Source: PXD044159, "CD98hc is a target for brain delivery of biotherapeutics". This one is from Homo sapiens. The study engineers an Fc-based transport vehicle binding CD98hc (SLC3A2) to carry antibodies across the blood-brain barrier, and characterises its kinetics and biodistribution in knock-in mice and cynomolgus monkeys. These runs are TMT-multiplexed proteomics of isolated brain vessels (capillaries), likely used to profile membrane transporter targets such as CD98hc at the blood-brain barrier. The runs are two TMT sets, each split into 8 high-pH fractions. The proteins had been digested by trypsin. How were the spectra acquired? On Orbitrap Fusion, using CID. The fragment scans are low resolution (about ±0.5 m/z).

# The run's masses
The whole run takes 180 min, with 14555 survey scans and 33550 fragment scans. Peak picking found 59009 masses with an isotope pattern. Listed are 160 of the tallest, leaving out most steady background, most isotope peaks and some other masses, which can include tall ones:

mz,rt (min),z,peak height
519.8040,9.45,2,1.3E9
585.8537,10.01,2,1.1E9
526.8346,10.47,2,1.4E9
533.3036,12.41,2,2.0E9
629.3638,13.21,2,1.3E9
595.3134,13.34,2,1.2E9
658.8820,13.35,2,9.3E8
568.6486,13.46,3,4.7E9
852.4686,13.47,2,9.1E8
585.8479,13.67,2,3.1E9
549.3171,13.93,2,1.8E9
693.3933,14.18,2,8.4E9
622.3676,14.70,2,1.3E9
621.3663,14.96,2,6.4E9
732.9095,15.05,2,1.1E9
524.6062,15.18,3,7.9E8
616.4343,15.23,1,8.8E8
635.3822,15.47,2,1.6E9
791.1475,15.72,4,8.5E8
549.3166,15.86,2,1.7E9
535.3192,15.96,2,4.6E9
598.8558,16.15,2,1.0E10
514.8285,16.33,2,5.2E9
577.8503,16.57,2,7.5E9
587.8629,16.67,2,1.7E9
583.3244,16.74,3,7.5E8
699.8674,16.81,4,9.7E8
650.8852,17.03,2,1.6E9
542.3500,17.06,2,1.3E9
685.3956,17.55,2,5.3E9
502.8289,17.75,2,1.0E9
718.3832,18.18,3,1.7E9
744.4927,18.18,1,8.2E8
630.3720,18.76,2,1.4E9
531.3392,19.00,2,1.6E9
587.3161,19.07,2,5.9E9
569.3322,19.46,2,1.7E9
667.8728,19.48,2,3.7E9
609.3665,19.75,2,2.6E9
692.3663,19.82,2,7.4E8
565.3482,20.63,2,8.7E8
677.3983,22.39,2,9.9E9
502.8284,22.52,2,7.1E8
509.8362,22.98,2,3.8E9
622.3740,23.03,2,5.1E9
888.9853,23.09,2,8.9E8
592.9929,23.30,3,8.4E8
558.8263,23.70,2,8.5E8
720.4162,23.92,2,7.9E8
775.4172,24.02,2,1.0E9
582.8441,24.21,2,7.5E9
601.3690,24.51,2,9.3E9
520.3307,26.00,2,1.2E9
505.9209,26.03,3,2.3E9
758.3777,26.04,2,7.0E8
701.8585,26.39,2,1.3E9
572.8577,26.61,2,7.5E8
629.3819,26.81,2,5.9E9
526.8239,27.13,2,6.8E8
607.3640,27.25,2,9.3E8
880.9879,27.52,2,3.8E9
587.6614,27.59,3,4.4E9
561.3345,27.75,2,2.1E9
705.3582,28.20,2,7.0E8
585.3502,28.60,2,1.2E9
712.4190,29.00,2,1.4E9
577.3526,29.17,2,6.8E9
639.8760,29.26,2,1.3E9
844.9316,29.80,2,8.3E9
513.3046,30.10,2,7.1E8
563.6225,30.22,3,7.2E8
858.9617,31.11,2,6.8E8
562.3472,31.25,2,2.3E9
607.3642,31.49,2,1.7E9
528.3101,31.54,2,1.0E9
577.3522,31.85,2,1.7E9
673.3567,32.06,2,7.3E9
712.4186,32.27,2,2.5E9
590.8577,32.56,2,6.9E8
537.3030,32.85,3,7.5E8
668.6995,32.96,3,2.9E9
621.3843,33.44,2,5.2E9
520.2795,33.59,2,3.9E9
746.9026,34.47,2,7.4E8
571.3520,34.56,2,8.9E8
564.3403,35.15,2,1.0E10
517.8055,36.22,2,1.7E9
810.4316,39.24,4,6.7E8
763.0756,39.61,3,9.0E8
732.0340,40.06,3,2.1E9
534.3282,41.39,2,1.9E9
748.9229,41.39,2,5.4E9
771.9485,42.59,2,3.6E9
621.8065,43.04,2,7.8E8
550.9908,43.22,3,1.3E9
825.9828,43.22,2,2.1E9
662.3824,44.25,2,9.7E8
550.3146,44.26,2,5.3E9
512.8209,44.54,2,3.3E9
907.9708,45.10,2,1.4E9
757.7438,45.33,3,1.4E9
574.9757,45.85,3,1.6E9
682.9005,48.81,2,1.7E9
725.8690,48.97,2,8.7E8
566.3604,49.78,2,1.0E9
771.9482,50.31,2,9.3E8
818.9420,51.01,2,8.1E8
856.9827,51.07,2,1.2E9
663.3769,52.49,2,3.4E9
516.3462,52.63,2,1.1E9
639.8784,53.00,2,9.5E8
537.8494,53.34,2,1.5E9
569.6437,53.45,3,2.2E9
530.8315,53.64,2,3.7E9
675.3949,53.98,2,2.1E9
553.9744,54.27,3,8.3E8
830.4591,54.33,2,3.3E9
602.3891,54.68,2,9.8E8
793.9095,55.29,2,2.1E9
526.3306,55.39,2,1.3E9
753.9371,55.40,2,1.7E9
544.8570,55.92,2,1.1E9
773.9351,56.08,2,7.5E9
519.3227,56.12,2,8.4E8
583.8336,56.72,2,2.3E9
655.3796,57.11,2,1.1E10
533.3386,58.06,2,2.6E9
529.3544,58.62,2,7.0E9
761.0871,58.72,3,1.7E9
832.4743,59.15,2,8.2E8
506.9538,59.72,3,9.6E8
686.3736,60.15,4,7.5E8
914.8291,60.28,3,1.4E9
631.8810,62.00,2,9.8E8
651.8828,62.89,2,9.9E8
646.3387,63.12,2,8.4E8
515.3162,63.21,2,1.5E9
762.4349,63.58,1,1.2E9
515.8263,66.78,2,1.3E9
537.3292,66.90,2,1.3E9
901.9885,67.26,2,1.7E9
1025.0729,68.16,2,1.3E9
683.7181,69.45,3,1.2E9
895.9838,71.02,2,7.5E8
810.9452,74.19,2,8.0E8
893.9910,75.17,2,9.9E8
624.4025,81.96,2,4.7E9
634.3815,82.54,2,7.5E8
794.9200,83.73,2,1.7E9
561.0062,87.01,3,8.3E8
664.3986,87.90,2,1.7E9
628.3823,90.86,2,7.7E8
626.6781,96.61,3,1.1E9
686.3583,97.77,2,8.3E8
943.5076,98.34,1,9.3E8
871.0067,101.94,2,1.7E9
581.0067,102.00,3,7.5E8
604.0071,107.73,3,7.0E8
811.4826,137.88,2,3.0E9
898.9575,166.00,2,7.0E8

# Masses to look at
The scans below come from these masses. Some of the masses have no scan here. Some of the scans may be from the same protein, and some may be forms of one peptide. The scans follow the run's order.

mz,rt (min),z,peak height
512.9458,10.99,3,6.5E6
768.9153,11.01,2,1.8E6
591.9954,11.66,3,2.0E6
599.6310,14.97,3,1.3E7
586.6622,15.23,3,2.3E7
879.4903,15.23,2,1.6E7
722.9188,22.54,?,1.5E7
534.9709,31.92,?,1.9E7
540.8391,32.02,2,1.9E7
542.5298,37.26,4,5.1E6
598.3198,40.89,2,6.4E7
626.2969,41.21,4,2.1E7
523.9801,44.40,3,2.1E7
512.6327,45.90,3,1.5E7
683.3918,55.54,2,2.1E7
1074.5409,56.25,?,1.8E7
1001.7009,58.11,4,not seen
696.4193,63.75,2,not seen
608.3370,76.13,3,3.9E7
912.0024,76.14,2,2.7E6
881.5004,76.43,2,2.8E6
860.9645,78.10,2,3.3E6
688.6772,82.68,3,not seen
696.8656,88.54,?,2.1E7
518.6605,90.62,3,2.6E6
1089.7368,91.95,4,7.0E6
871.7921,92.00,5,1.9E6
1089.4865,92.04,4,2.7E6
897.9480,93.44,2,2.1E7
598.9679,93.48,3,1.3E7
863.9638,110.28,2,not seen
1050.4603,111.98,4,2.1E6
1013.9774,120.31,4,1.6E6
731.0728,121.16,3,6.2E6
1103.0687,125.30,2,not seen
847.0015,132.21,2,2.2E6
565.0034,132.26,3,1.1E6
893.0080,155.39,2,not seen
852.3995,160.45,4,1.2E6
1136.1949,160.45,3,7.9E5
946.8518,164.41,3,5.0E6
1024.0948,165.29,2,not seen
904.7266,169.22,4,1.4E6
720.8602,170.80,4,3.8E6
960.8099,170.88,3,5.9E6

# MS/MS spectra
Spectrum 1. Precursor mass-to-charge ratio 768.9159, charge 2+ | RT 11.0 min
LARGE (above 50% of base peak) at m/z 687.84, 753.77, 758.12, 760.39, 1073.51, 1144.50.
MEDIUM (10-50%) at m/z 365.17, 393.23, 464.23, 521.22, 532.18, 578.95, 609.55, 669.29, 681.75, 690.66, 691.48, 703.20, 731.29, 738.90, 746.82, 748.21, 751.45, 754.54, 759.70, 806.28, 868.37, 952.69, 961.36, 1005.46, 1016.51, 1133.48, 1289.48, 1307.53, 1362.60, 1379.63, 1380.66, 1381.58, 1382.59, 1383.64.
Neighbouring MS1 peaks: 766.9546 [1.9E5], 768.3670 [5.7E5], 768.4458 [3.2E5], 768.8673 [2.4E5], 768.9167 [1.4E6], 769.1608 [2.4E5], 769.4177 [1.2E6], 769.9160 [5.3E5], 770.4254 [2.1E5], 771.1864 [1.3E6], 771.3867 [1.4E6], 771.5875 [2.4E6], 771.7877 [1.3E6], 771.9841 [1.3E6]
Peptide call: (+229.16)-YAGPLHHQTQR (99%)
Peak identities: 365.17 a_1; 393.23 b_1; 464.23 b_2; 521.22 b_3; 532.18 y_4; 669.29 y_5; 731.29 b_5; 759.70 prec-H2O²⁺; 806.28 y_6; 868.37 b_6; 1005.46 b_7; 1016.51 y_8; 1073.51 y_9; 1133.48 b_8; 1144.50 y_10; 1362.60 b_10

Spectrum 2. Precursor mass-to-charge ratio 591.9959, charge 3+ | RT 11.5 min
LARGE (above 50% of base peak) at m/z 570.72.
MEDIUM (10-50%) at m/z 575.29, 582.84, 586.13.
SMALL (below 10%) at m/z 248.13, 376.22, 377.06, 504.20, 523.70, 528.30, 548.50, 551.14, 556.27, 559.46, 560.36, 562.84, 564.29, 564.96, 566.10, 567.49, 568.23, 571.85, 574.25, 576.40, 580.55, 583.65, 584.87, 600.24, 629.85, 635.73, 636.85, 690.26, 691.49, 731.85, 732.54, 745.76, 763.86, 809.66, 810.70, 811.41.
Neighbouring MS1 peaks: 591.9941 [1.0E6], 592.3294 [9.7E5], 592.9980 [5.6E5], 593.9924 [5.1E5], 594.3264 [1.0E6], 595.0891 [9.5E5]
Peptide call: (+229.16)-HRTEALM(+15.99)DAQK(+229.16) (98%)
Peak identities: 376.22 y_1; 377.06 y_1 isotope; 504.20 y_2; 575.29 y_3; 576.40 y_3 isotope; 586.13 prec-H2O³⁺; 600.24 b_8²⁺

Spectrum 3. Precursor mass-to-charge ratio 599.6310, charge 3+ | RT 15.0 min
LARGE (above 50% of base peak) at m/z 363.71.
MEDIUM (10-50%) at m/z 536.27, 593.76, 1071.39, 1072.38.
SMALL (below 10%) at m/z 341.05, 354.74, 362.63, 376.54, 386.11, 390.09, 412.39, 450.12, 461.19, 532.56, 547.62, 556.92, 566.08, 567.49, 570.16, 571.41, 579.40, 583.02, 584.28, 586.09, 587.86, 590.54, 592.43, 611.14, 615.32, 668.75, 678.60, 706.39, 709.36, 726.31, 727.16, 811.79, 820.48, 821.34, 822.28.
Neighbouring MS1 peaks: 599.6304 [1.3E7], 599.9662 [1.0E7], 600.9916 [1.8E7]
Peptide call: (+229.16)-C(+57.02)APGHFGDPSRPGGR (99%)
Peak identities: 363.71 y_7²⁺; 376.54 b_5²⁺; 386.11 y_4; 390.09 b_1; 461.19 b_2; 536.27 b_8²⁺; 593.76 prec-H2O³⁺; 615.32 b_4; 668.75 y_13²⁺; 706.39 b_11²⁺; 726.31 y_7; 811.79 b_14²⁺; 1071.39 b_8; 1072.38 b_8 isotope

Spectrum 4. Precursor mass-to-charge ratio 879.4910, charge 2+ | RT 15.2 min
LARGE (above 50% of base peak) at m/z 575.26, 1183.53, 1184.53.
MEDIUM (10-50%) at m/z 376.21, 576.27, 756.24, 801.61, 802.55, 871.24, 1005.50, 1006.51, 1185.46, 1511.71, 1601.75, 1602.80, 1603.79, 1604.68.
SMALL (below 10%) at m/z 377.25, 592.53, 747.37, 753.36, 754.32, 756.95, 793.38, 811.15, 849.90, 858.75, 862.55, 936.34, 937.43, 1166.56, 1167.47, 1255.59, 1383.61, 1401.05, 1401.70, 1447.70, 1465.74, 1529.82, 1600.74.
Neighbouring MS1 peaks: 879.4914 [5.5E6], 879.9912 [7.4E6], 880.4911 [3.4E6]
Peptide call: (+229.16)-HRTEALMDAQK(+229.16) (90%)
Peak identities: 376.21 y_1; 575.26 y_3; 753.36 b_4; 871.24 prec-NH3²⁺; 937.43 b_6; 1005.50 y_7; 1166.56 b_8-NH3; 1167.47 b_8-NH3 isotope; 1183.53 b_8

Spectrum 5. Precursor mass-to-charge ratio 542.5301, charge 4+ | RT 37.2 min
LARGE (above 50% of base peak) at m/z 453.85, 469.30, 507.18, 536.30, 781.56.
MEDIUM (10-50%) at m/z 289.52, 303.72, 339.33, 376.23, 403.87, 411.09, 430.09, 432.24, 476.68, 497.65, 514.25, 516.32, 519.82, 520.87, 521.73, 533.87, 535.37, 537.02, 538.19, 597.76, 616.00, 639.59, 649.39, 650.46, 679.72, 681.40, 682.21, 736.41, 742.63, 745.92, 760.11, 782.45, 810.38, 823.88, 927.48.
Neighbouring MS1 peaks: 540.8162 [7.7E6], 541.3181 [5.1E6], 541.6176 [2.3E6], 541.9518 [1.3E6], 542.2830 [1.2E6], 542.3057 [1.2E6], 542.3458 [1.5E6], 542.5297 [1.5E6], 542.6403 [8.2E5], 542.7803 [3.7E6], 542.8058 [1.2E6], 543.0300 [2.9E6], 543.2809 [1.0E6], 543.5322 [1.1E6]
Peptide call: (+229.16)-APAHAEGMVHGAC(+57.02)IC(+57.02)K(+229.16) (99%)
Peak identities: 303.72 b_4²⁺; 339.33 b_5²⁺; 376.23 y_1; 403.87 b_6²⁺; 411.09 b_10³⁺; 430.09 b_11³⁺; 432.24 b_7²⁺; 453.85 b_12³⁺; 469.30 b_3; 497.65 b_8²⁺ or y_11³⁺; 507.18 b_13³⁺; 536.30 y_2; 616.00 b_10²⁺; 649.39 y_3; 679.72 b_12²⁺; 681.40 y_10²⁺; 745.92 y_11²⁺; 760.11 b_13²⁺; 781.56 y_12²⁺

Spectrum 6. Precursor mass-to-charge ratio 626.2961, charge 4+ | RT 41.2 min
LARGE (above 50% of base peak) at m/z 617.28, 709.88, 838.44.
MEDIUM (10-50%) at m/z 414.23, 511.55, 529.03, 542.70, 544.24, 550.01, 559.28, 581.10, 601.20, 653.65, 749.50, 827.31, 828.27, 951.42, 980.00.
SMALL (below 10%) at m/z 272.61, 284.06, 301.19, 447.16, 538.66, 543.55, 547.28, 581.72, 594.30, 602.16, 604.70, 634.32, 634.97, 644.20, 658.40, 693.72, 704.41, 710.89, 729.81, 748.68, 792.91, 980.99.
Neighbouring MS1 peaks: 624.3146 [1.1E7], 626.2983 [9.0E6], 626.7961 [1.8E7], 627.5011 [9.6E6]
Peptide call: (+229.16)-LPYGGQC(+57.02)RPC(+57.02)PC(+57.02)PEGPGSQR (90%)
Peak identities: 272.61 y_5²⁺; 301.19 y_6²⁺; 414.23 y_8²⁺; 447.16 y_4; 542.70 y_10²⁺; 544.24 y_5; 581.10 b_8²⁺; 601.20 y_6; 602.16 y_6 isotope; 709.88 b_10²⁺; 749.50 y_13²⁺ or b_11-H2O²⁺; 827.31 y_8; 828.27 y_8 isotope; 838.44 b_12²⁺; 951.42 b_14²⁺; 980.00 b_15²⁺

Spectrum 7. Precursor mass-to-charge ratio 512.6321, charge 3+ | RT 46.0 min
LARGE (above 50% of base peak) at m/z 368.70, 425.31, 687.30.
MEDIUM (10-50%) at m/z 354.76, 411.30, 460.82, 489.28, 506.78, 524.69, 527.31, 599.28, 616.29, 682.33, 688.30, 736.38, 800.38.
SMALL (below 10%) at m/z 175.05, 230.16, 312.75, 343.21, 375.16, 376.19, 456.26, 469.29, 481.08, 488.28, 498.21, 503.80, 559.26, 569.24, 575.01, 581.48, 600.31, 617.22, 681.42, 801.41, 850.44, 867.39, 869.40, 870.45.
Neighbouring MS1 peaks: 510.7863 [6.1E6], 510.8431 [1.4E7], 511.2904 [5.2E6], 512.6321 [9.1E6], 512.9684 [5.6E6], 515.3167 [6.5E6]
Peptide call: (+229.16)-QIQHLAGAIAER (99%)
Peak identities: 175.05 y_1; 368.70 b_4²⁺; 375.16 y_3; 425.31 b_5²⁺; 460.82 b_6²⁺; 469.29 y_9²⁺; 488.28 y_4; 489.28 b_7²⁺; 506.78 prec-H2O³⁺; 559.26 y_5; 599.28 b_3; 600.31 b_3 isotope; 616.29 y_6; 617.22 y_6 isotope; 681.42 b_11²⁺; 687.30 y_7; 688.30 y_7 isotope; 736.38 b_4; 800.38 y_8; 801.41 y_8 isotope

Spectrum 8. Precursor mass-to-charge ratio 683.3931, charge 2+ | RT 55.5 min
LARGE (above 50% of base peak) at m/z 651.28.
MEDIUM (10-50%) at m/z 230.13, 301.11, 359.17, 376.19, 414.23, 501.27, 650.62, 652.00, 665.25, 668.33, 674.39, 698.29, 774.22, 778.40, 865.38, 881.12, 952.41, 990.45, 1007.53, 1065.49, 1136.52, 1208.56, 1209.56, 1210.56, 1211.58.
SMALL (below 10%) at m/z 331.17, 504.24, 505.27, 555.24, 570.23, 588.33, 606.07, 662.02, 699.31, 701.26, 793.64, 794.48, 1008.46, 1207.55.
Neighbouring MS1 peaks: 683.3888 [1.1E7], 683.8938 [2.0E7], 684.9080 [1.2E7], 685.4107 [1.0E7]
Peptide call: (+229.16)-ALSSLC(+57.02)EK(+229.16) (99%)
Peak identities: 301.11 b_1; 359.17 y_1-NH3; 376.19 y_1; 414.23 b_2; 501.27 b_3; 505.27 y_2; 570.23 b_4-H2O; 588.33 b_4; 665.25 y_3; 674.39 prec-H2O²⁺; 701.26 b_5; 778.40 y_4; 865.38 y_5; 952.41 y_6; 990.45 b_7; 1065.49 y_7

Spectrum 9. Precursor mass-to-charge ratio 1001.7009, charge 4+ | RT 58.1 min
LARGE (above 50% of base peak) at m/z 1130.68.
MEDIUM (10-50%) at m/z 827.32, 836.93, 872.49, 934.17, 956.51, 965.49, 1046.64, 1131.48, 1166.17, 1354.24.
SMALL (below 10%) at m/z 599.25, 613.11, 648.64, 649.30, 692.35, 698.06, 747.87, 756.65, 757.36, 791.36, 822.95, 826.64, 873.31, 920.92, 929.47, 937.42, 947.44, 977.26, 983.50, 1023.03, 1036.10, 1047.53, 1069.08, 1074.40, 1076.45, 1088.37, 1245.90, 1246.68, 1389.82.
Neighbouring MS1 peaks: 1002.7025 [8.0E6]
Peptide call: (+229.16)-GNC(+57.02)FC(+57.02)YGHASEC(+57.02)APAPGAPAHAEGMVHGAC(+57.02)IC(+57.02)K(+229.16) isolated at M+1 (90%)
Peak identities: 648.64 b_9²⁺; 649.30 y_3; 692.35 b_10²⁺ or y_18-H2O³⁺; 698.06 y_18³⁺; 756.65 b_11²⁺; 791.36 y_4-H2O; 836.93 b_12²⁺; 872.49 b_13²⁺; 934.17 y_15²⁺; 937.42 y_6; 956.51 b_15²⁺; 977.26 b_26³⁺; 1046.64 y_18²⁺; 1069.08 b_18²⁺; 1074.40 y_7; 1088.37 b_7; 1130.68 y_20²⁺; 1166.17 y_21²⁺; 1354.24 y_24²⁺; 1389.82 y_25²⁺

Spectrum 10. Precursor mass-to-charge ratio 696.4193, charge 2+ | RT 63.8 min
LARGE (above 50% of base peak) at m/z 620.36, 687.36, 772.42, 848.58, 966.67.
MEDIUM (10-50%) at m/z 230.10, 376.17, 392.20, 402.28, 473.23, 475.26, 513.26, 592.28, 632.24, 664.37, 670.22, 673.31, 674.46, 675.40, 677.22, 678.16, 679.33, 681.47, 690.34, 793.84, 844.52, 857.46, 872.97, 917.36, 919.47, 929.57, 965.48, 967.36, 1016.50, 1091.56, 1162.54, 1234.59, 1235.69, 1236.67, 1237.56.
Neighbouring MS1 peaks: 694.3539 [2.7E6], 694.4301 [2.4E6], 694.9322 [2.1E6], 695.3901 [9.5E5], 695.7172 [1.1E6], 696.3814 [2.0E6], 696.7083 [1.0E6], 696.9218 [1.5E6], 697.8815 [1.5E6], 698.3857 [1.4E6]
Peptide call: (+229.16)-ATAFPAEVK(+229.16) (99%)
Peak identities: 376.17 y_1; 402.28 b_2; 473.23 b_3; 475.26 y_2; 592.28 a_4; 620.36 b_4; 675.40 y_4; 687.36 prec-H2O²⁺; 772.42 y_5; 917.36 b_7; 919.47 y_6; 1016.50 b_8; 1091.56 y_8

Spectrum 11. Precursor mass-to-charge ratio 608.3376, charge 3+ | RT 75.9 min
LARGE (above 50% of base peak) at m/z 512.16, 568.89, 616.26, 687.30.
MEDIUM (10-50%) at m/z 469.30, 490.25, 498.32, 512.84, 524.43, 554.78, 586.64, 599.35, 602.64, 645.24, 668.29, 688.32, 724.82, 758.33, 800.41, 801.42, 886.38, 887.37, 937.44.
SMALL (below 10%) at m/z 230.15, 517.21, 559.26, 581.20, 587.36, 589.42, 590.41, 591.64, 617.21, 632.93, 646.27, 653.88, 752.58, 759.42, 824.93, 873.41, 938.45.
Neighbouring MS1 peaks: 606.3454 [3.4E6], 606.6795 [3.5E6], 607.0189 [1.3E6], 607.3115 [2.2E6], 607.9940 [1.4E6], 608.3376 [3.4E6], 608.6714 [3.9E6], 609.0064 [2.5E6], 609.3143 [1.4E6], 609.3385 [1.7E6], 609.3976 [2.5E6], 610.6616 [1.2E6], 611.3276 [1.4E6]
Against scan 7, the neutral mass is about 287.12 Da heavier. The peaks in common include scan 7's y_5, y_6, y_7, y_8 and y_9²⁺. Shifted by that mass, divided by the ion's charge: scan 7's b_3 to 886.38 (b_6 here), b_4²⁺ to 512.16 (b_7²⁺ here), b_5²⁺ to 568.89 (b_8²⁺ here), b_7²⁺ to 632.93 (b_10²⁺ here), b_11²⁺ to 824.93 (b_14²⁺ here).
Peptide call: (+229.16)-SAEQIQHLAGAIAER (99%)
Peak identities: 469.30 y_9²⁺; 512.16 b_7²⁺; 517.21 b_3; 524.43 y_10-H2O²⁺; 559.26 y_5; 568.89 b_8²⁺; 602.64 prec-H2O³⁺; 616.26 y_6; 617.21 y_6 isotope; 632.93 b_10²⁺; 645.24 b_4; 646.27 b_4 isotope; 653.88 y_12²⁺; 668.29 b_11²⁺; 687.30 y_7; 688.32 y_7 isotope; 724.82 b_12²⁺; 758.33 b_5; 759.42 b_5 isotope; 800.41 y_8; 801.42 y_8 isotope; 824.93 b_14²⁺; 886.38 b_6; 887.37 b_6 isotope; 937.44 y_9; 938.45 y_9 isotope

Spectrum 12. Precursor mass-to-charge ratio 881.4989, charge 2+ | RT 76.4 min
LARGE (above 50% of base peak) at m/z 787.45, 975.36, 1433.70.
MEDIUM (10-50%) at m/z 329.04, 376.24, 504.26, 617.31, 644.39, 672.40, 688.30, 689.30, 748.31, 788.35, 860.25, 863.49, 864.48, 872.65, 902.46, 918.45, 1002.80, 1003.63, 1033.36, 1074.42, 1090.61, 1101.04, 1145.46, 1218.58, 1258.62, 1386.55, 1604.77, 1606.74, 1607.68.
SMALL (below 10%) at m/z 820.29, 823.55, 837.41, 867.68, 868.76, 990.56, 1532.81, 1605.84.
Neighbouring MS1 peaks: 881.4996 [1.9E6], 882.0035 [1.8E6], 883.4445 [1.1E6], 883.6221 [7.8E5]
Peptide call: (+229.16)-VSQQGMDVALQK(+229.16) (99%)
Peak identities: 329.04 b_1; 376.24 y_1; 504.26 y_2; 617.31 y_3; 644.39 a_4; 672.40 b_4; 688.30 y_4; 689.30 y_4 isotope; 787.45 y_5; 788.35 y_5 isotope; 860.25 b_6; 872.65 prec-H2O²⁺; 902.46 y_6; 975.36 b_7; 1033.36 y_7; 1074.42 b_8; 1090.61 y_8; 1145.46 b_9; 1218.58 y_9; 1258.62 b_10; 1386.55 b_11; 1433.70 y_11

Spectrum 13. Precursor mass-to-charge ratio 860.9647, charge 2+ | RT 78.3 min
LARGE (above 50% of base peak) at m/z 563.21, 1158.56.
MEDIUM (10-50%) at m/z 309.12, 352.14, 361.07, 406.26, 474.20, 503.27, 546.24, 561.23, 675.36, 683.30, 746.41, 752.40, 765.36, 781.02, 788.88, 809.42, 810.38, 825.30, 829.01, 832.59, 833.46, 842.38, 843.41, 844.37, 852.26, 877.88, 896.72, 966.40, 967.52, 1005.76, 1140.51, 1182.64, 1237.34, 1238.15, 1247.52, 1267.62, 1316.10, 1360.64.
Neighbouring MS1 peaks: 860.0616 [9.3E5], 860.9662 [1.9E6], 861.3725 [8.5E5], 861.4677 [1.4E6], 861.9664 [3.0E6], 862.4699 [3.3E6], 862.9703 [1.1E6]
Peptide call: (+229.16)-MISNADPSIPPPPR (90%)
Peak identities: 352.14 y_3-NH3; 361.07 b_1; 474.20 b_2; 546.24 y_5-NH3; 561.23 b_3; 563.21 y_5; 675.36 b_4; 746.41 b_5; 842.38 y_8-H2O; 843.41 b_6-H2O or y_8-NH3; 1140.51 b_9-H2O; 1158.56 b_9; 1247.52 y_12; 1360.64 y_13

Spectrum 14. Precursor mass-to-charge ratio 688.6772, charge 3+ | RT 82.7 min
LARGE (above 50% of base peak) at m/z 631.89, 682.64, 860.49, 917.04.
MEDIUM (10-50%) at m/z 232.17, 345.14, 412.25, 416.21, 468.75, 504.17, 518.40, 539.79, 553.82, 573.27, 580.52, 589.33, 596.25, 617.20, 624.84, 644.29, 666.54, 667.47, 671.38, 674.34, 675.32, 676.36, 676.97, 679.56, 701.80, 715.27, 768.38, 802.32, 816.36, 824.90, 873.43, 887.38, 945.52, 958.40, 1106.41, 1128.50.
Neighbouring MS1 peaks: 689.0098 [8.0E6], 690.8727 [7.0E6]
Peptide call: (+229.16)-C(+57.02)GGLSC(+57.02)NGAAATADLALGR (99%)
Peak identities: 232.17 y_2; 345.14 y_3; 416.21 y_4; 504.17 b_3; 553.82 b_9²⁺; 589.33 b_10²⁺; 617.20 b_4; 624.84 b_11²⁺; 644.29 y_6; 675.32 b_12²⁺; 682.64 prec-H2O³⁺; 701.80 b_13-H2O²⁺; 715.27 y_7; 768.38 b_14²⁺; 816.36 y_8; 824.90 b_15²⁺; 860.49 b_16²⁺; 887.38 y_9; 917.04 b_17²⁺; 945.52 b_18²⁺; 958.40 y_10; 1106.41 b_9

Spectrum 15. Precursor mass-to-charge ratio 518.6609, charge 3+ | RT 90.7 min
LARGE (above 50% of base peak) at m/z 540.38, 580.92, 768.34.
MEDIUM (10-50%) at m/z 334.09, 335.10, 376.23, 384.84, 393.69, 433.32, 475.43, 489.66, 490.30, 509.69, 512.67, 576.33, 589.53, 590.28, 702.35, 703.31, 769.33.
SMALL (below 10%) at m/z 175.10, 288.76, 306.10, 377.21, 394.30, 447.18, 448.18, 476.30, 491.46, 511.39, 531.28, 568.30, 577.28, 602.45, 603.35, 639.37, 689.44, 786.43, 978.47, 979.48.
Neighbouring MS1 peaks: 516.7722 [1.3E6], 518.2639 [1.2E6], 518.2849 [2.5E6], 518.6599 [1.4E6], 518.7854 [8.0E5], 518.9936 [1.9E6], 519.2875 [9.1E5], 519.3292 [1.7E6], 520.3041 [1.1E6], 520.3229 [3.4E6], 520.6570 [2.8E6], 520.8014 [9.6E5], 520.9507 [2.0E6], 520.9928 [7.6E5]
Peptide call: (+229.16)-PLGAAEPITVK(+229.16) (99%)
Peak identities: 288.76 y_3²⁺; 376.23 y_1; 377.21 y_1 isotope; 384.84 b_6²⁺ or y_5-H2O²⁺; 393.69 y_5²⁺; 433.32 b_7²⁺; 475.43 y_2; 476.30 y_2 isotope; 489.66 b_8²⁺; 512.67 prec-H2O³⁺; 531.28 b_9-H2O²⁺; 540.38 b_9²⁺; 568.30 b_4; 576.33 y_3; 577.28 y_3 isotope; 580.92 b_10-H2O²⁺; 589.53 b_10²⁺; 639.37 b_5; 689.44 y_4; 768.34 b_6; 769.33 b_6 isotope; 786.43 y_5; 978.47 b_8; 979.48 b_8 isotope

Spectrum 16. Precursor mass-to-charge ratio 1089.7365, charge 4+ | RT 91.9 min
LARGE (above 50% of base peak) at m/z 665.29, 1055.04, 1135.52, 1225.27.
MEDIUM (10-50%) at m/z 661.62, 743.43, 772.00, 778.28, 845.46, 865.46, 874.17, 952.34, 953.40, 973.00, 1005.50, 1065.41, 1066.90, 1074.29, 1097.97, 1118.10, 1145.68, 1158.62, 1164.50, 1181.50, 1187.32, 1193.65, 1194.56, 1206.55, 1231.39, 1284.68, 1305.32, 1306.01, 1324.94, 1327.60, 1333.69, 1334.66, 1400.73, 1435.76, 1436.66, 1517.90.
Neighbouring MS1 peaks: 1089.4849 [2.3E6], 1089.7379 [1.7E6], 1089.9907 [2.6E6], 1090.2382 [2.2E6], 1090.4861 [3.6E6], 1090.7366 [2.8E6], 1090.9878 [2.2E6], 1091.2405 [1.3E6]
Peptide call: (+229.16)-RC(+57.02)DLC(+57.02)APGYYGFGPTGC(+57.02)QAC(+57.02)QC(+57.02)SHEGALSSLC(+57.02)EK(+229.16) isolated at M+1 (80%) or (+229.16)-RC(+57.02)DLC(+57.02)APGYYGFGPTGC(+57.02)Q(+0.98)AC(+57.02)QC(+57.02)SHEGALSSLC(+57.02)EK(+229.16) (5%)
Peak identities, taking the likeliest candidate: 665.29 y_3; 743.43 b_10²⁺; 772.00 b_11²⁺; 778.28 y_4; 845.46 b_12²⁺; 865.46 y_5; 874.17 b_13²⁺; 952.34 y_6; 953.40 y_6 isotope; 973.00 b_15²⁺; 1005.50 b_6; 1055.04 b_25³⁺; 1065.41 y_7; 1097.97 y_17²⁺; 1145.68 b_18²⁺; 1164.50 b_29³⁺; 1181.50 b_19²⁺; 1193.65 y_9; 1194.56 y_9 isotope; 1305.32 y_21²⁺; 1327.60 b_33³⁺; 1333.69 y_22²⁺; 1435.76 y_24²⁺

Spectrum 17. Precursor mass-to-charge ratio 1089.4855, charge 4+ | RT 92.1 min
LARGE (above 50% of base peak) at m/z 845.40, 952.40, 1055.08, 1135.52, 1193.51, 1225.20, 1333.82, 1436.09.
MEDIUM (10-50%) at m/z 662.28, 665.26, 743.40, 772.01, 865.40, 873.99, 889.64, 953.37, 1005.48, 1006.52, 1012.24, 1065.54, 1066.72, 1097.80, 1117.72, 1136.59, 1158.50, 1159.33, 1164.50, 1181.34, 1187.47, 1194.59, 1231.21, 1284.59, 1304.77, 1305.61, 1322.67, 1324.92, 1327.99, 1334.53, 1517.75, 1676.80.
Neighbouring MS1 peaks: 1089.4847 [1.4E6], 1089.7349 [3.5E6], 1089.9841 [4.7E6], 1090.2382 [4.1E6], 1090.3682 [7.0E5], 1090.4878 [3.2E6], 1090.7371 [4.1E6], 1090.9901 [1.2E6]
Compared with scan 8, this peptide measures about 2989.14 Da heavier. The peaks in common include scan 8's y_3, y_5, y_6 and y_7.
Peptide call: (+229.16)-RC(+57.02)DLC(+57.02)APGYYGFGPTGC(+57.02)QAC(+57.02)QC(+57.02)SHEGALSSLC(+57.02)EK(+229.16) (99%)
Peak identities: 662.28 b_9²⁺ or y_10²⁺; 665.26 y_3; 743.40 b_10²⁺; 772.01 b_11²⁺; 845.40 b_12²⁺; 865.40 y_5; 873.99 b_13²⁺; 889.64 y_22³⁺; 952.40 y_6; 953.37 y_6 isotope; 1005.48 b_6; 1055.08 b_25³⁺; 1065.54 y_7; 1097.80 y_17²⁺ or b_27³⁺; 1117.72 y_28³⁺; 1136.59 y_8; 1181.34 b_19²⁺; 1193.51 y_9; 1194.59 y_9 isotope; 1322.67 y_10; 1333.82 y_22²⁺; 1436.09 y_24²⁺

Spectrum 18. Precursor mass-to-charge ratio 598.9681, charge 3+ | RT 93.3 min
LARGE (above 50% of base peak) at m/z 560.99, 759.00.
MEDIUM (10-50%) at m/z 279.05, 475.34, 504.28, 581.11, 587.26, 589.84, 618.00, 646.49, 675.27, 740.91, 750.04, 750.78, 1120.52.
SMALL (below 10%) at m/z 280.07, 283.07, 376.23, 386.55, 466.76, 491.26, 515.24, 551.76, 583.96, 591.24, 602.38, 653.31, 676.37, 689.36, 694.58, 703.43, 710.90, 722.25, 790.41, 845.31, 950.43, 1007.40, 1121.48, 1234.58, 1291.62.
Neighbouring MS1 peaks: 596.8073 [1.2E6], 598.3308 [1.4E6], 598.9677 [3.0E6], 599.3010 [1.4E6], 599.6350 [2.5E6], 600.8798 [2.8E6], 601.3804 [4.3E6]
Peptide call: (+229.16)-LTASSTC(+57.02)GLNGPQPY (99%)
Peak identities: 279.05 y_2; 466.76 b_7-H2O²⁺; 504.28 y_4 or b_8²⁺; 515.24 b_3; 551.76 b_9-H2O²⁺; 560.99 b_9²⁺; 602.38 b_4; 618.00 b_10²⁺; 646.49 b_11²⁺; 675.27 y_6; 676.37 y_6 isotope; 689.36 b_5; 750.04 b_13-H2O²⁺; 759.00 b_13²⁺; 790.41 b_6; 845.31 y_8; 950.43 b_7; 1007.40 b_8; 1120.52 b_9; 1121.48 b_9 isotope; 1234.58 b_10; 1291.62 b_11

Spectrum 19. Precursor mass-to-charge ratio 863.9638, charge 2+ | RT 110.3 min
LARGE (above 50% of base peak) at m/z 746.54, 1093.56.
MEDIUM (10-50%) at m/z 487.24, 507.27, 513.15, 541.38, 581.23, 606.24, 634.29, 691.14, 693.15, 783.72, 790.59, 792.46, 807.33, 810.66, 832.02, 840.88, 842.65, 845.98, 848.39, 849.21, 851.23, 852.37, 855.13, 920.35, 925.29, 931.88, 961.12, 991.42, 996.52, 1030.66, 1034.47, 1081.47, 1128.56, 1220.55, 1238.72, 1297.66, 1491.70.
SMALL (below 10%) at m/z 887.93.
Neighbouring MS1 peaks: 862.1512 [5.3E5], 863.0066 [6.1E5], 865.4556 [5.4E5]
Peptide call: (+229.16)-AEGFPPPAIEWQR (90%)
Peak identities: 487.24 b_3; 606.24 a_4; 634.29 b_4; 855.13 prec-H2O²⁺; 996.52 y_8 or b_8; 1093.56 y_9; 1220.55 b_10-H2O; 1238.72 b_10; 1297.66 y_11

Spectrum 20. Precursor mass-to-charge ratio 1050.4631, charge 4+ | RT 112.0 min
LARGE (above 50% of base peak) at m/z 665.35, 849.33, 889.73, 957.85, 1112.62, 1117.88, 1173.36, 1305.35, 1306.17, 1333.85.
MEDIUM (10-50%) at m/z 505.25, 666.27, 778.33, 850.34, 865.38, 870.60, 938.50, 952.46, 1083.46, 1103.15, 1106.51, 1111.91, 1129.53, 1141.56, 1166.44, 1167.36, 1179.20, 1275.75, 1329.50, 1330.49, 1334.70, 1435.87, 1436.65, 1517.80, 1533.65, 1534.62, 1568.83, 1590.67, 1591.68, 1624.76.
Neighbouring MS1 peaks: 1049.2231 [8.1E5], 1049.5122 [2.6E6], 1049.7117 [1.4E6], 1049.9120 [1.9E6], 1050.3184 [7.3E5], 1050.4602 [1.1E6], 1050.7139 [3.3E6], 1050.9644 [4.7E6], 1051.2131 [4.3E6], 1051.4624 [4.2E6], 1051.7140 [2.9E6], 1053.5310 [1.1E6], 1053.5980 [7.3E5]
Compared with scan 17, the neutral mass is about 156.09 Da lighter. Shared peaks include scan 17's y_3, y_5, y_6, y_22²⁺, y_22³⁺ and y_24²⁺. Shifted by that mass, divided by the ion's charge: scan 17's b_6 to 849.33 (b_5 here), b_19²⁺ to 1103.15 (b_18²⁺ here).
Peptide call: (+229.16)-C(+57.02)DLC(+57.02)APGYYGFGPTGC(+57.02)QAC(+57.02)QC(+57.02)SHEGALSSLC(+57.02)EK(+229.16) (90%)
Peak identities: 505.25 y_2; 665.35 y_3; 666.27 y_3 isotope; 778.33 b_4 or y_4; 849.33 b_5; 850.34 b_5 isotope; 865.38 y_5; 870.60 y_21³⁺; 889.73 y_22³⁺; 938.50 y_23³⁺; 952.46 y_6; 1103.15 b_18²⁺; 1141.56 y_29³⁺; 1166.44 b_8; 1167.36 b_8 isotope; 1305.35 y_21²⁺; 1329.50 b_9; 1330.49 b_9 isotope; 1333.85 y_22²⁺; 1435.87 y_24²⁺; 1533.65 b_11; 1534.62 b_11 isotope; 1590.67 b_12; 1591.68 b_12 isotope

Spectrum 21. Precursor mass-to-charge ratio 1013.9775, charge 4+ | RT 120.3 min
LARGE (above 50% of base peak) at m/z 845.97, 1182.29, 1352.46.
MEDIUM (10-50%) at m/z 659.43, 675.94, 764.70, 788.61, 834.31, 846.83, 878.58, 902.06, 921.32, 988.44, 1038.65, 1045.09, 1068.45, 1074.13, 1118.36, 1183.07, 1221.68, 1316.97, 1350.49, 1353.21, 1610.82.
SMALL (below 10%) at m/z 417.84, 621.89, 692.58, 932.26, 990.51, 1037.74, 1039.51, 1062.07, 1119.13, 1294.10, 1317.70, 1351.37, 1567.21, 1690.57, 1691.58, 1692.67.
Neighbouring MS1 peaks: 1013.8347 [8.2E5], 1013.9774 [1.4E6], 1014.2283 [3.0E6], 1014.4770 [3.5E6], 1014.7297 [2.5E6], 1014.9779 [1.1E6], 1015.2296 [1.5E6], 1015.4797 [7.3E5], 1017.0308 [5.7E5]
Peptide call: (+229.16)-LSAHTHTLSLTDINELVC(+57.02)GAPGDAPC(+57.02)ATSPC(+57.02)GGAGC(+57.02)R (90%)
Peak identities: 417.84 y_8²⁺; 675.94 y_13²⁺; 788.61 b_20³⁺; 834.31 y_8; 845.97 y_17²⁺; 902.06 b_24³⁺; 921.32 y_9; 932.26 b_15²⁺; 988.44 b_16²⁺; 1045.09 b_28³⁺; 1074.13 b_29³⁺; 1118.36 b_18²⁺; 1182.29 b_20²⁺; 1221.68 b_21-H2O²⁺ or b_34³⁺; 1316.97 b_23²⁺; 1350.49 y_13; 1351.37 y_13 isotope; 1352.46 b_24²⁺; 1567.21 b_28²⁺; 1690.57 y_17; 1691.58 y_17 isotope

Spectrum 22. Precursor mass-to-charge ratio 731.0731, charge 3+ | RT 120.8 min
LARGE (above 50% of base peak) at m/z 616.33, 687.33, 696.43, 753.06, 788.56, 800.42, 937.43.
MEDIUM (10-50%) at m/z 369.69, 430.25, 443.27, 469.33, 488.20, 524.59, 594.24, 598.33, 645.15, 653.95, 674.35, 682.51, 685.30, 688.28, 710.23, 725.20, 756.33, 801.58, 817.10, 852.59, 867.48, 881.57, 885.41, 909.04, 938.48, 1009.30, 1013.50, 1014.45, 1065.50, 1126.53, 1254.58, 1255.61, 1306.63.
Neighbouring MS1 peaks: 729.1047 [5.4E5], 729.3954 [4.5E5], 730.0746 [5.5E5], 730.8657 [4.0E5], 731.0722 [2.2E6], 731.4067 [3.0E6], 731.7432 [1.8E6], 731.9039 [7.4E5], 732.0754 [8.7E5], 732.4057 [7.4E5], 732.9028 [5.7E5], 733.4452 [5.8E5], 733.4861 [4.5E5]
Compared with scan 11, this peptide measures about 368.21 Da heavier. The peaks in common include scan 11's y_6, y_7, y_8, y_9, y_9²⁺ and y_12²⁺. Shifted by that mass, divided by the ion's charge: scan 11's b_3 to 885.41 (b_7 here), b_4 to 1013.50 (b_8 here), b_5 to 1126.53 (b_9 here), b_6 to 1254.58 (b_10 here), b_7²⁺ to 696.43 (b_11²⁺ here).
Peptide call: (+229.16)-SIPASAEQIQHLAGAIAER (99%)
Peak identities: 430.25 b_2; 443.27 b_7²⁺; 469.33 y_9²⁺; 488.20 y_4; 598.33 b_4; 616.33 y_6; 653.95 y_12²⁺; 685.30 b_5; 687.33 y_7; 688.28 y_7 isotope; 696.43 b_11²⁺; 725.20 prec-H2O³⁺; 753.06 b_12²⁺; 756.33 b_6; 788.56 b_13²⁺; 800.42 y_8; 801.58 y_8 isotope; 817.10 b_14²⁺; 852.59 b_15²⁺; 867.48 b_7-H2O; 881.57 y_17²⁺; 885.41 b_7; 909.04 b_16²⁺; 937.43 y_9; 938.48 y_9 isotope; 1009.30 b_18²⁺; 1013.50 b_8; 1014.45 b_8 isotope; 1065.50 y_10; 1126.53 b_9; 1254.58 b_10; 1255.61 b_10 isotope; 1306.63 y_12

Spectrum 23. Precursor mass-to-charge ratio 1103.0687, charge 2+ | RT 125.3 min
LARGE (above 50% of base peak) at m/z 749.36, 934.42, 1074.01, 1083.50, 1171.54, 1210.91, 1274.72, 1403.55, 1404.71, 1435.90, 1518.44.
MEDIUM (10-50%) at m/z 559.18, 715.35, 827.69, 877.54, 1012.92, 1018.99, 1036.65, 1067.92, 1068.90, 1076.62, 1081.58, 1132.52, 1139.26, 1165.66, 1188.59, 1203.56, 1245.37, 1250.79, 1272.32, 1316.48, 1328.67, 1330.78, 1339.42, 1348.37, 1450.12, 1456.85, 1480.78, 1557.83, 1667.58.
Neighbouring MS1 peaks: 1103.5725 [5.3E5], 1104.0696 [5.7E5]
Peptide call: (+229.16)-MLC(+57.02)DQYYLSSPELK(+229.16) (99%)
Peak identities: 715.35 y_4; 749.36 b_4; 877.54 b_5; 1165.66 y_8; 1203.56 b_7; 1316.48 b_8; 1328.67 y_9; 1403.55 b_9; 1456.85 y_10

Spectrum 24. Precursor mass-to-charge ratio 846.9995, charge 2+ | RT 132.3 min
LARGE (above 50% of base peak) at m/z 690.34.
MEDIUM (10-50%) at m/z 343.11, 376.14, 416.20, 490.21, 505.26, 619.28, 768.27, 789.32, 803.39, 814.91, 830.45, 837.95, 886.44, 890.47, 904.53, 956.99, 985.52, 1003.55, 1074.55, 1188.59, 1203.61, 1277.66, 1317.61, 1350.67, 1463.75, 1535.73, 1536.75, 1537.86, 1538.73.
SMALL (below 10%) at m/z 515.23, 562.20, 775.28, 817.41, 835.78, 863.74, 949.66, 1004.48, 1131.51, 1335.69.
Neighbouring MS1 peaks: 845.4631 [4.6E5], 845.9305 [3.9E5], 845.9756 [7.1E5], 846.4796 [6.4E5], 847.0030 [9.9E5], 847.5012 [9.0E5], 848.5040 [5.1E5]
Peptide call: (+229.16)-LFEALTVGQEK(+229.16) (99%)
Peak identities: 343.11 b_1; 376.14 y_1; 490.21 b_2; 505.26 y_2; 619.28 b_3; 690.34 y_4 or b_4; 789.32 y_5; 803.39 b_5; 837.95 prec-H2O²⁺; 886.44 b_6-H2O; 890.47 y_6; 904.53 b_6; 985.52 b_7-H2O; 1003.55 y_7; 1004.48 y_7 isotope; 1074.55 y_8; 1188.59 b_9; 1203.61 y_9; 1317.61 b_10; 1350.67 y_10

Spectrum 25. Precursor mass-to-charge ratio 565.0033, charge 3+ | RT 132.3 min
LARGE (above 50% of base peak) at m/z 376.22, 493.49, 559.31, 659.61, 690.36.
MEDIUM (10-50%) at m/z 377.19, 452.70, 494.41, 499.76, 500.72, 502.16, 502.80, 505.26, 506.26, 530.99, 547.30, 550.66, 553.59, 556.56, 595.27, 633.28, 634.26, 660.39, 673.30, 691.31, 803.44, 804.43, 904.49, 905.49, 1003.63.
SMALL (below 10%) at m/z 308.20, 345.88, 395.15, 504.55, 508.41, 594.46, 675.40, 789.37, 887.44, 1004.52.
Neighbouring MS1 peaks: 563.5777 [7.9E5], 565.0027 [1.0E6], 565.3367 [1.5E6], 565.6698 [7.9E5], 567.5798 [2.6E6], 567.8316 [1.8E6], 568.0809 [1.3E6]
Same neutral mass as scan 24, in a different charge state and at about the same time. Recurring here: scan 24's b_5, b_6, y_1, y_2 and y_5.
Peptide call: (+229.16)-LFEALTVGQEK(+229.16) (99%)
Peak identities: 376.22 y_1; 377.19 y_1 isotope; 395.15 y_5²⁺; 452.70 b_6²⁺; 493.49 b_7-H2O²⁺ or y_7-H2O²⁺; 502.16 y_7²⁺ or b_7²⁺; 505.26 y_2; 530.99 b_8²⁺; 559.31 prec-H2O³⁺; 595.27 b_9²⁺; 633.28 y_3; 659.61 b_10²⁺; 673.30 y_4-NH3 or b_4-NH3; 690.36 y_4 or b_4; 789.37 y_5; 803.44 b_5; 904.49 b_6; 1003.63 y_7 or b_7

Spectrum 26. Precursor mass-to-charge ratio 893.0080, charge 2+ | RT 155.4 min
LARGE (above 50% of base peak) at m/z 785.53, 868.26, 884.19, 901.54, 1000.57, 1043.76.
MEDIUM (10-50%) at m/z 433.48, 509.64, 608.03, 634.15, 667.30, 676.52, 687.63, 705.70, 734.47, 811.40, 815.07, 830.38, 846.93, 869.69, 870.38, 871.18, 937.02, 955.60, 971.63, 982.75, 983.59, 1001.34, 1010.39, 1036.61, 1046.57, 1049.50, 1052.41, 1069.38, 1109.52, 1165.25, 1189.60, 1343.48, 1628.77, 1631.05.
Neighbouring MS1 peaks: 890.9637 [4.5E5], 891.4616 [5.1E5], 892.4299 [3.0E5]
Peptide call: (+229.16)-DVLLDVAYAYGK(+229.16) (90%)
Peak identities: 433.48 y_2; 667.30 y_4; 785.53 b_5; 830.38 y_5; 884.19 prec-H2O²⁺; 901.54 y_6; 955.60 b_7; 983.59 y_7-NH3; 1000.57 y_7; 1189.60 b_9

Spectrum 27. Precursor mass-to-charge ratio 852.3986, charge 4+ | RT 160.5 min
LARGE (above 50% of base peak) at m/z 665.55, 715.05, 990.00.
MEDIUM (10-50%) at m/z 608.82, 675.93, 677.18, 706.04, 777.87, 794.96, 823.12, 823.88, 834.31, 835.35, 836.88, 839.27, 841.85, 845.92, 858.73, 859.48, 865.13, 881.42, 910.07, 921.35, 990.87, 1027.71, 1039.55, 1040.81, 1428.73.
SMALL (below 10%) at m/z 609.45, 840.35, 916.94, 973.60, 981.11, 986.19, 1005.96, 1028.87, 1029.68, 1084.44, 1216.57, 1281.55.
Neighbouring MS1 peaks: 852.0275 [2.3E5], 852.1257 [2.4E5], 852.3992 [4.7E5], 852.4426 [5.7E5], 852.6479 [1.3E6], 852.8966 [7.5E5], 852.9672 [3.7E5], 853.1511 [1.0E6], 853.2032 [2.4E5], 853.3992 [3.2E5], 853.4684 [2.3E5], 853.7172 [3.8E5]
Against scan 21, the neutral mass is about 646.32 Da lighter. The peaks in common include that scan's y_8, y_9, y_13²⁺ and y_17²⁺. Shifted by that mass, divided by the ion's charge: scan 21's b_15²⁺ to 608.82 (b_9²⁺ here), b_16²⁺ to 665.55 (b_10²⁺ here).
Peptide call: (+229.16)-TLSLTDINELVC(+57.02)GAPGDAPC(+57.02)ATSPC(+57.02)GGAGC(+57.02)R (90%)
Peak identities: 608.82 b_9²⁺; 665.55 b_10²⁺; 675.93 y_13²⁺; 715.05 b_11²⁺; 834.31 y_8; 835.35 y_8 isotope; 836.88 y_17-H2O²⁺; 845.92 y_17²⁺; 881.42 y_18²⁺; 910.07 y_19²⁺; 921.35 y_9; 973.60 b_7; 990.00 y_20²⁺; 1039.55 y_21²⁺; 1216.57 b_9; 1428.73 b_11

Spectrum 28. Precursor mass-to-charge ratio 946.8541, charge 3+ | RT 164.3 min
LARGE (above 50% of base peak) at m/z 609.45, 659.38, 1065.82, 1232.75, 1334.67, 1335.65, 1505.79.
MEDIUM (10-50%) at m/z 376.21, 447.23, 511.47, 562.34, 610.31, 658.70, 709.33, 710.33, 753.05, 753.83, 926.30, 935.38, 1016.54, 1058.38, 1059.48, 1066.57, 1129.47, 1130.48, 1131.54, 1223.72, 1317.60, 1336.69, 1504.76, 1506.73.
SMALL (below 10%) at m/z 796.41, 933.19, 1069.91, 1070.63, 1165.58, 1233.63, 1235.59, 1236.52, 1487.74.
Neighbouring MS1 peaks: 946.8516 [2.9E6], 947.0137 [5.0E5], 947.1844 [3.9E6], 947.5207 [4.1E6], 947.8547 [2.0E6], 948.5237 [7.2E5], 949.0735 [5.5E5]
Peptide call: (+229.16)-GSQQYR(+0.98)ALTVPELTQQVFDAK(+229.16) (25%) or (+229.16)-GSQ(+0.98)QYRALTVPELTQQVFDAK(+229.16) (5%) or (+229.16)-GSQQ(+0.98)YRALTVPELTQQVFDAK(+229.16) (5%)
These differ only in where the modification sits.
Peak identities, taking the likeliest candidate: 376.21 y_1; 447.23 y_2; 511.47 b_7²⁺; 562.34 y_3; 709.33 y_4; 710.33 y_4 isotope; 753.05 y_11²⁺; 1065.82 b_17²⁺; 1165.58 y_8; 1235.59 b_9; 1317.60 b_10-NH3; 1334.67 b_10; 1487.74 y_11-NH3; 1504.76 y_11

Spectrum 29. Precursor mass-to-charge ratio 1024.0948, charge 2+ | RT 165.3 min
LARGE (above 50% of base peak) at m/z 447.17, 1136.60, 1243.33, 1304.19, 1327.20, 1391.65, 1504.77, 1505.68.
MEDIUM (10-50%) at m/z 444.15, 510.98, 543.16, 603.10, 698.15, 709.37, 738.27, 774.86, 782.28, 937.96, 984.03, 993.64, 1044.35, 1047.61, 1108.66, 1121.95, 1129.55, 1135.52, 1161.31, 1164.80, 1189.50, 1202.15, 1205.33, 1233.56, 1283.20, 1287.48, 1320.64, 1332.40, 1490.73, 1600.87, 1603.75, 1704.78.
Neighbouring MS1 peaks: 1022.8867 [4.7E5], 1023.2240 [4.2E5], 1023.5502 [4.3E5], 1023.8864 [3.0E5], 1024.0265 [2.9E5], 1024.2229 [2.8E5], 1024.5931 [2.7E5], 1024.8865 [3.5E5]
Peptide call: (+229.16)-LTVPELTQQVFDAK(+229.16) (55%)
Peak identities: 444.15 b_2; 447.17 y_2; 543.16 b_3; 709.37 y_4; 1320.64 b_10-H2O; 1504.77 y_11; 1505.68 y_11 isotope; 1600.87 b_12; 1603.75 y_12; 1704.78 y_13

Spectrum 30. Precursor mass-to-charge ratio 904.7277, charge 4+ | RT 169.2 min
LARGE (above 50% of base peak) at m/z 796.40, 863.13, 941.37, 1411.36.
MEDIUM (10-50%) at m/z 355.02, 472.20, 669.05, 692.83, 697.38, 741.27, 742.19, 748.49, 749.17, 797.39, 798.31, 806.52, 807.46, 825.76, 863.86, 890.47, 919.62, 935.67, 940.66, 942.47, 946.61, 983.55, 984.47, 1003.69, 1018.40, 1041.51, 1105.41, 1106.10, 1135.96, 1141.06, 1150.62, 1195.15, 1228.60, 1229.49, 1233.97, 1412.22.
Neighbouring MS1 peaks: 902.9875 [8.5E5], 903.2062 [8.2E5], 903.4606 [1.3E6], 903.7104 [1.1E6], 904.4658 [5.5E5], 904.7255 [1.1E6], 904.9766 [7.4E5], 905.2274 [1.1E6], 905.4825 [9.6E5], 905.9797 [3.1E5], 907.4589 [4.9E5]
Peptide call: (+229.16)-LEPQVPEQWAELELIVQRPGPVPAHSLC(+57.02)GH (90%)
Peak identities: 355.02 y_3-H2O; 472.20 b_2; 692.83 y_13²⁺; 697.38 b_4; 796.40 b_5; 797.39 b_5 isotope; 806.52 y_15²⁺; 863.13 y_16²⁺; 919.62 y_17²⁺; 946.61 b_14²⁺; 984.47 y_18²⁺; 1105.41 y_20²⁺; 1141.06 y_21²⁺; 1150.62 b_8; 1195.15 b_18²⁺; 1228.60 y_12; 1229.49 y_12 isotope; 1233.97 y_22²⁺ or b_19-H2O²⁺

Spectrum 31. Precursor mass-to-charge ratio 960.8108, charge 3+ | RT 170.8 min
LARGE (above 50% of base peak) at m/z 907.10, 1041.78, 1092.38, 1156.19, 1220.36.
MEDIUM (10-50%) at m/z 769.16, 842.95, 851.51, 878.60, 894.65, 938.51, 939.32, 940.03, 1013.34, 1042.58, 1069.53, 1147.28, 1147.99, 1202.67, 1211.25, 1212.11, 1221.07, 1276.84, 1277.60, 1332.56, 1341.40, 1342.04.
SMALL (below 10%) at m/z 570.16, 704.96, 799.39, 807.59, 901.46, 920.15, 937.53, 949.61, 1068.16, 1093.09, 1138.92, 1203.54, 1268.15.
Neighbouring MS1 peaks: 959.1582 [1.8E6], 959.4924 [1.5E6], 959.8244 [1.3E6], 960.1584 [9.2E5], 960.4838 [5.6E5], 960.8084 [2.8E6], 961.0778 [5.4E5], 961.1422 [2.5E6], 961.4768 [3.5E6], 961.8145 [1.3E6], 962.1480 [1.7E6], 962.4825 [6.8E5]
Peptide call: AQELQQTGVLGAFESSFWHMQEK(+229.16) (99%)
Peak identities: 570.16 b_5; 704.96 y_9²⁺; 799.39 b_7; 842.95 y_11²⁺; 851.51 y_20³⁺; 878.60 y_12²⁺; 894.65 y_21³⁺; 901.46 y_5; 907.10 y_13²⁺; 937.53 b_9-H2O or y_22³⁺; 938.51 b_9-NH3; 1013.34 y_15²⁺; 1041.78 y_16²⁺; 1069.53 y_6-H2O; 1092.38 y_17²⁺; 1147.28 y_18-H2O²⁺; 1156.19 y_18²⁺; 1211.25 y_19-H2O²⁺; 1220.36 y_19²⁺; 1276.84 y_20²⁺; 1341.40 y_21²⁺

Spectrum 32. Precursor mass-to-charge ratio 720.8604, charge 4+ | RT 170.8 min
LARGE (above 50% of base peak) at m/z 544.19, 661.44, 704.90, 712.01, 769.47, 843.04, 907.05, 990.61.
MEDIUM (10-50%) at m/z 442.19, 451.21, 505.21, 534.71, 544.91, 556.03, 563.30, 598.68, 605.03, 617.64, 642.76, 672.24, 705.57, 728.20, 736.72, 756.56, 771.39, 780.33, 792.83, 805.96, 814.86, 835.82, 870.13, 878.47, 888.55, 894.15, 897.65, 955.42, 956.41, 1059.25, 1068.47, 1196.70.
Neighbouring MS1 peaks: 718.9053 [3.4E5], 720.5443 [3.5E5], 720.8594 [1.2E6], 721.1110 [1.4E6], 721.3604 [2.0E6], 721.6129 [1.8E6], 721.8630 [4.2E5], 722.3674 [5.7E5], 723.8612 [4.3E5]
The same neutral mass as scan 31, at another charge and at about the same time. Shared peaks include scan 31's y_9²⁺, y_11²⁺, y_12²⁺ and y_13²⁺.
Peptide call: AQELQQTGVLGAFESSFWHMQEK(+229.16) (99%)
Peak identities: 442.19 b_4; 451.21 y_5²⁺; 505.21 y_2; 544.19 y_6²⁺; 563.30 b_11²⁺; 598.68 b_12²⁺; 605.03 y_13³⁺; 642.76 y_14³⁺; 661.44 y_8²⁺; 672.24 b_13²⁺; 704.90 y_9²⁺; 736.72 b_14²⁺; 769.47 y_10²⁺; 780.33 b_15²⁺; 814.86 b_16-H2O²⁺; 843.04 y_11²⁺; 878.47 y_12²⁺; 897.65 b_17²⁺; 907.05 y_13²⁺; 955.42 b_9; 956.41 b_9 isotope; 990.61 b_18²⁺; 1059.25 b_19²⁺; 1068.47 b_10; 1196.70 b_12

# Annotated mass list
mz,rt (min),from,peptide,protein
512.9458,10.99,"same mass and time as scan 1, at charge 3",(+229.16)-YAGPLHHQTQR,ELAVL3
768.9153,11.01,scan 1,(+229.16)-YAGPLHHQTQR,ELAVL3
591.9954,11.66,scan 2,(+229.16)-HRTEALM(+15.99)DAQK(+229.16),LAMB2
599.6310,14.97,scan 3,(+229.16)-C(+57.02)APGHFGDPSRPGGR,LAMB2
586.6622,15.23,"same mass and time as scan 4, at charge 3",(+229.16)-HRTEALMDAQK(+229.16),LAMB2
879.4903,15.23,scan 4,(+229.16)-HRTEALMDAQK(+229.16),LAMB2
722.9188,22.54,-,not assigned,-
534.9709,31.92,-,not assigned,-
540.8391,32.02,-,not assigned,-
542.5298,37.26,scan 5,(+229.16)-APAHAEGMVHGAC(+57.02)IC(+57.02)K(+229.16),LAMB2
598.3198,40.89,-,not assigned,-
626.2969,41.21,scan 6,(+229.16)-LPYGGQC(+57.02)RPC(+57.02)PC(+57.02)PEGPGSQR,LAMB2
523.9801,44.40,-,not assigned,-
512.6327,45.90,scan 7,(+229.16)-QIQHLAGAIAER,LAMB2
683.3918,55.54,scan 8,(+229.16)-ALSSLC(+57.02)EK(+229.16),LAMB2
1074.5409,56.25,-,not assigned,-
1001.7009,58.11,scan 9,(+229.16)-GNC(+57.02)FC(+57.02)YGHASEC(+57.02)APAPGAPAHAEGMVHGAC(+57.02)IC(+57.02)K(+229.16) isolated at M+1,LAMB2
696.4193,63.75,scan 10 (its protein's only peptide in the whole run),(+229.16)-ATAFPAEVK(+229.16),DOCK11 (rests on one peptide)
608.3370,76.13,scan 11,(+229.16)-SAEQIQHLAGAIAER,LAMB2
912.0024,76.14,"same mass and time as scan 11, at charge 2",(+229.16)-SAEQIQHLAGAIAER,LAMB2
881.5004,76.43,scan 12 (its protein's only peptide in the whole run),(+229.16)-VSQQGMDVALQK(+229.16),GRID2 (rests on one peptide)
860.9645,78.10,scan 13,(+229.16)-MISNADPSIPPPPR,EPS8
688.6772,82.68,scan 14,(+229.16)-C(+57.02)GGLSC(+57.02)NGAAATADLALGR,LAMB2
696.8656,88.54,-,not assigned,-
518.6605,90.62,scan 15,(+229.16)-PLGAAEPITVK(+229.16),ELAVL3
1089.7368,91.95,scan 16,(+229.16)-RC(+57.02)DLC(+57.02)APGYYGFGPTGC(+57.02)QAC(+57.02)QC(+57.02)SHEGALSSLC(+57.02)EK(+229.16) isolated at M+1 (modification uncertain),LAMB2
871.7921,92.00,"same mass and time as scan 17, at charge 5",(+229.16)-RC(+57.02)DLC(+57.02)APGYYGFGPTGC(+57.02)QAC(+57.02)QC(+57.02)SHEGALSSLC(+57.02)EK(+229.16),LAMB2
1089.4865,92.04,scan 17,(+229.16)-RC(+57.02)DLC(+57.02)APGYYGFGPTGC(+57.02)QAC(+57.02)QC(+57.02)SHEGALSSLC(+57.02)EK(+229.16),LAMB2
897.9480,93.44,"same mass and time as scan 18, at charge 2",(+229.16)-LTASSTC(+57.02)GLNGPQPY,LAMB2
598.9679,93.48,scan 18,(+229.16)-LTASSTC(+57.02)GLNGPQPY,LAMB2
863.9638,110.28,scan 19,(+229.16)-AEGFPPPAIEWQR,PAPLN
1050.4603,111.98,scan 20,(+229.16)-C(+57.02)DLC(+57.02)APGYYGFGPTGC(+57.02)QAC(+57.02)QC(+57.02)SHEGALSSLC(+57.02)EK(+229.16),LAMB2
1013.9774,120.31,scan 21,(+229.16)-LSAHTHTLSLTDINELVC(+57.02)GAPGDAPC(+57.02)ATSPC(+57.02)GGAGC(+57.02)R,LAMB2
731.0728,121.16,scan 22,(+229.16)-SIPASAEQIQHLAGAIAER,LAMB2
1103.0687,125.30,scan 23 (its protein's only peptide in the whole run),(+229.16)-MLC(+57.02)DQYYLSSPELK(+229.16),PDK4 (rests on one peptide)
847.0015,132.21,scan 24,(+229.16)-LFEALTVGQEK(+229.16),DENND3
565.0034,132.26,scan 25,(+229.16)-LFEALTVGQEK(+229.16),DENND3
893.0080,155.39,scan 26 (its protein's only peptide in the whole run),(+229.16)-DVLLDVAYAYGK(+229.16),TBRG4 (rests on one peptide)
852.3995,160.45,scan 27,(+229.16)-TLSLTDINELVC(+57.02)GAPGDAPC(+57.02)ATSPC(+57.02)GGAGC(+57.02)R,LAMB2
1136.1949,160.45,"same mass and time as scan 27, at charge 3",(+229.16)-TLSLTDINELVC(+57.02)GAPGDAPC(+57.02)ATSPC(+57.02)GGAGC(+57.02)R,LAMB2
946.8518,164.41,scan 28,(+229.16)-GSQQYR(+0.98)ALTVPELTQQVFDAK(+229.16) (only a guess),"TUBB, if the peptide is right"
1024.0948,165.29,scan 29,(+229.16)-LTVPELTQQVFDAK(+229.16) (uncertain),"TUBB, if the peptide is right"
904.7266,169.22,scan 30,(+229.16)-LEPQVPEQWAELELIVQRPGPVPAHSLC(+57.02)GH,LAMB2
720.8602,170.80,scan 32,AQELQQTGVLGAFESSFWHMQEK(+229.16),LAMB2
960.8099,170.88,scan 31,AQELQQTGVLGAFESSFWHMQEK(+229.16),LAMB2

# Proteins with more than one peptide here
- Scans 1 and 15: 2 peptides of ELAV-like protein 3 (ELAVL3, Q14576). These scans cover residues 191-201 and 226-236 of its 367 residues.
- Scans 2, 3, 4, 5, 6, 7, 8, 9, 11, 14, 16, 17, 18, 20, 21, 22, 27, 30, 31 and 32: 17 peptides of Laminin subunit beta-2 (LAMB2, P55268). These scans cover residues 62-76, 281-313, 627-656, 812-845, 918-937, 968-982, 1215-1237, 1366-1376, 1393-1429, 1437-1455 and 1544-1562 of its 1798 residues.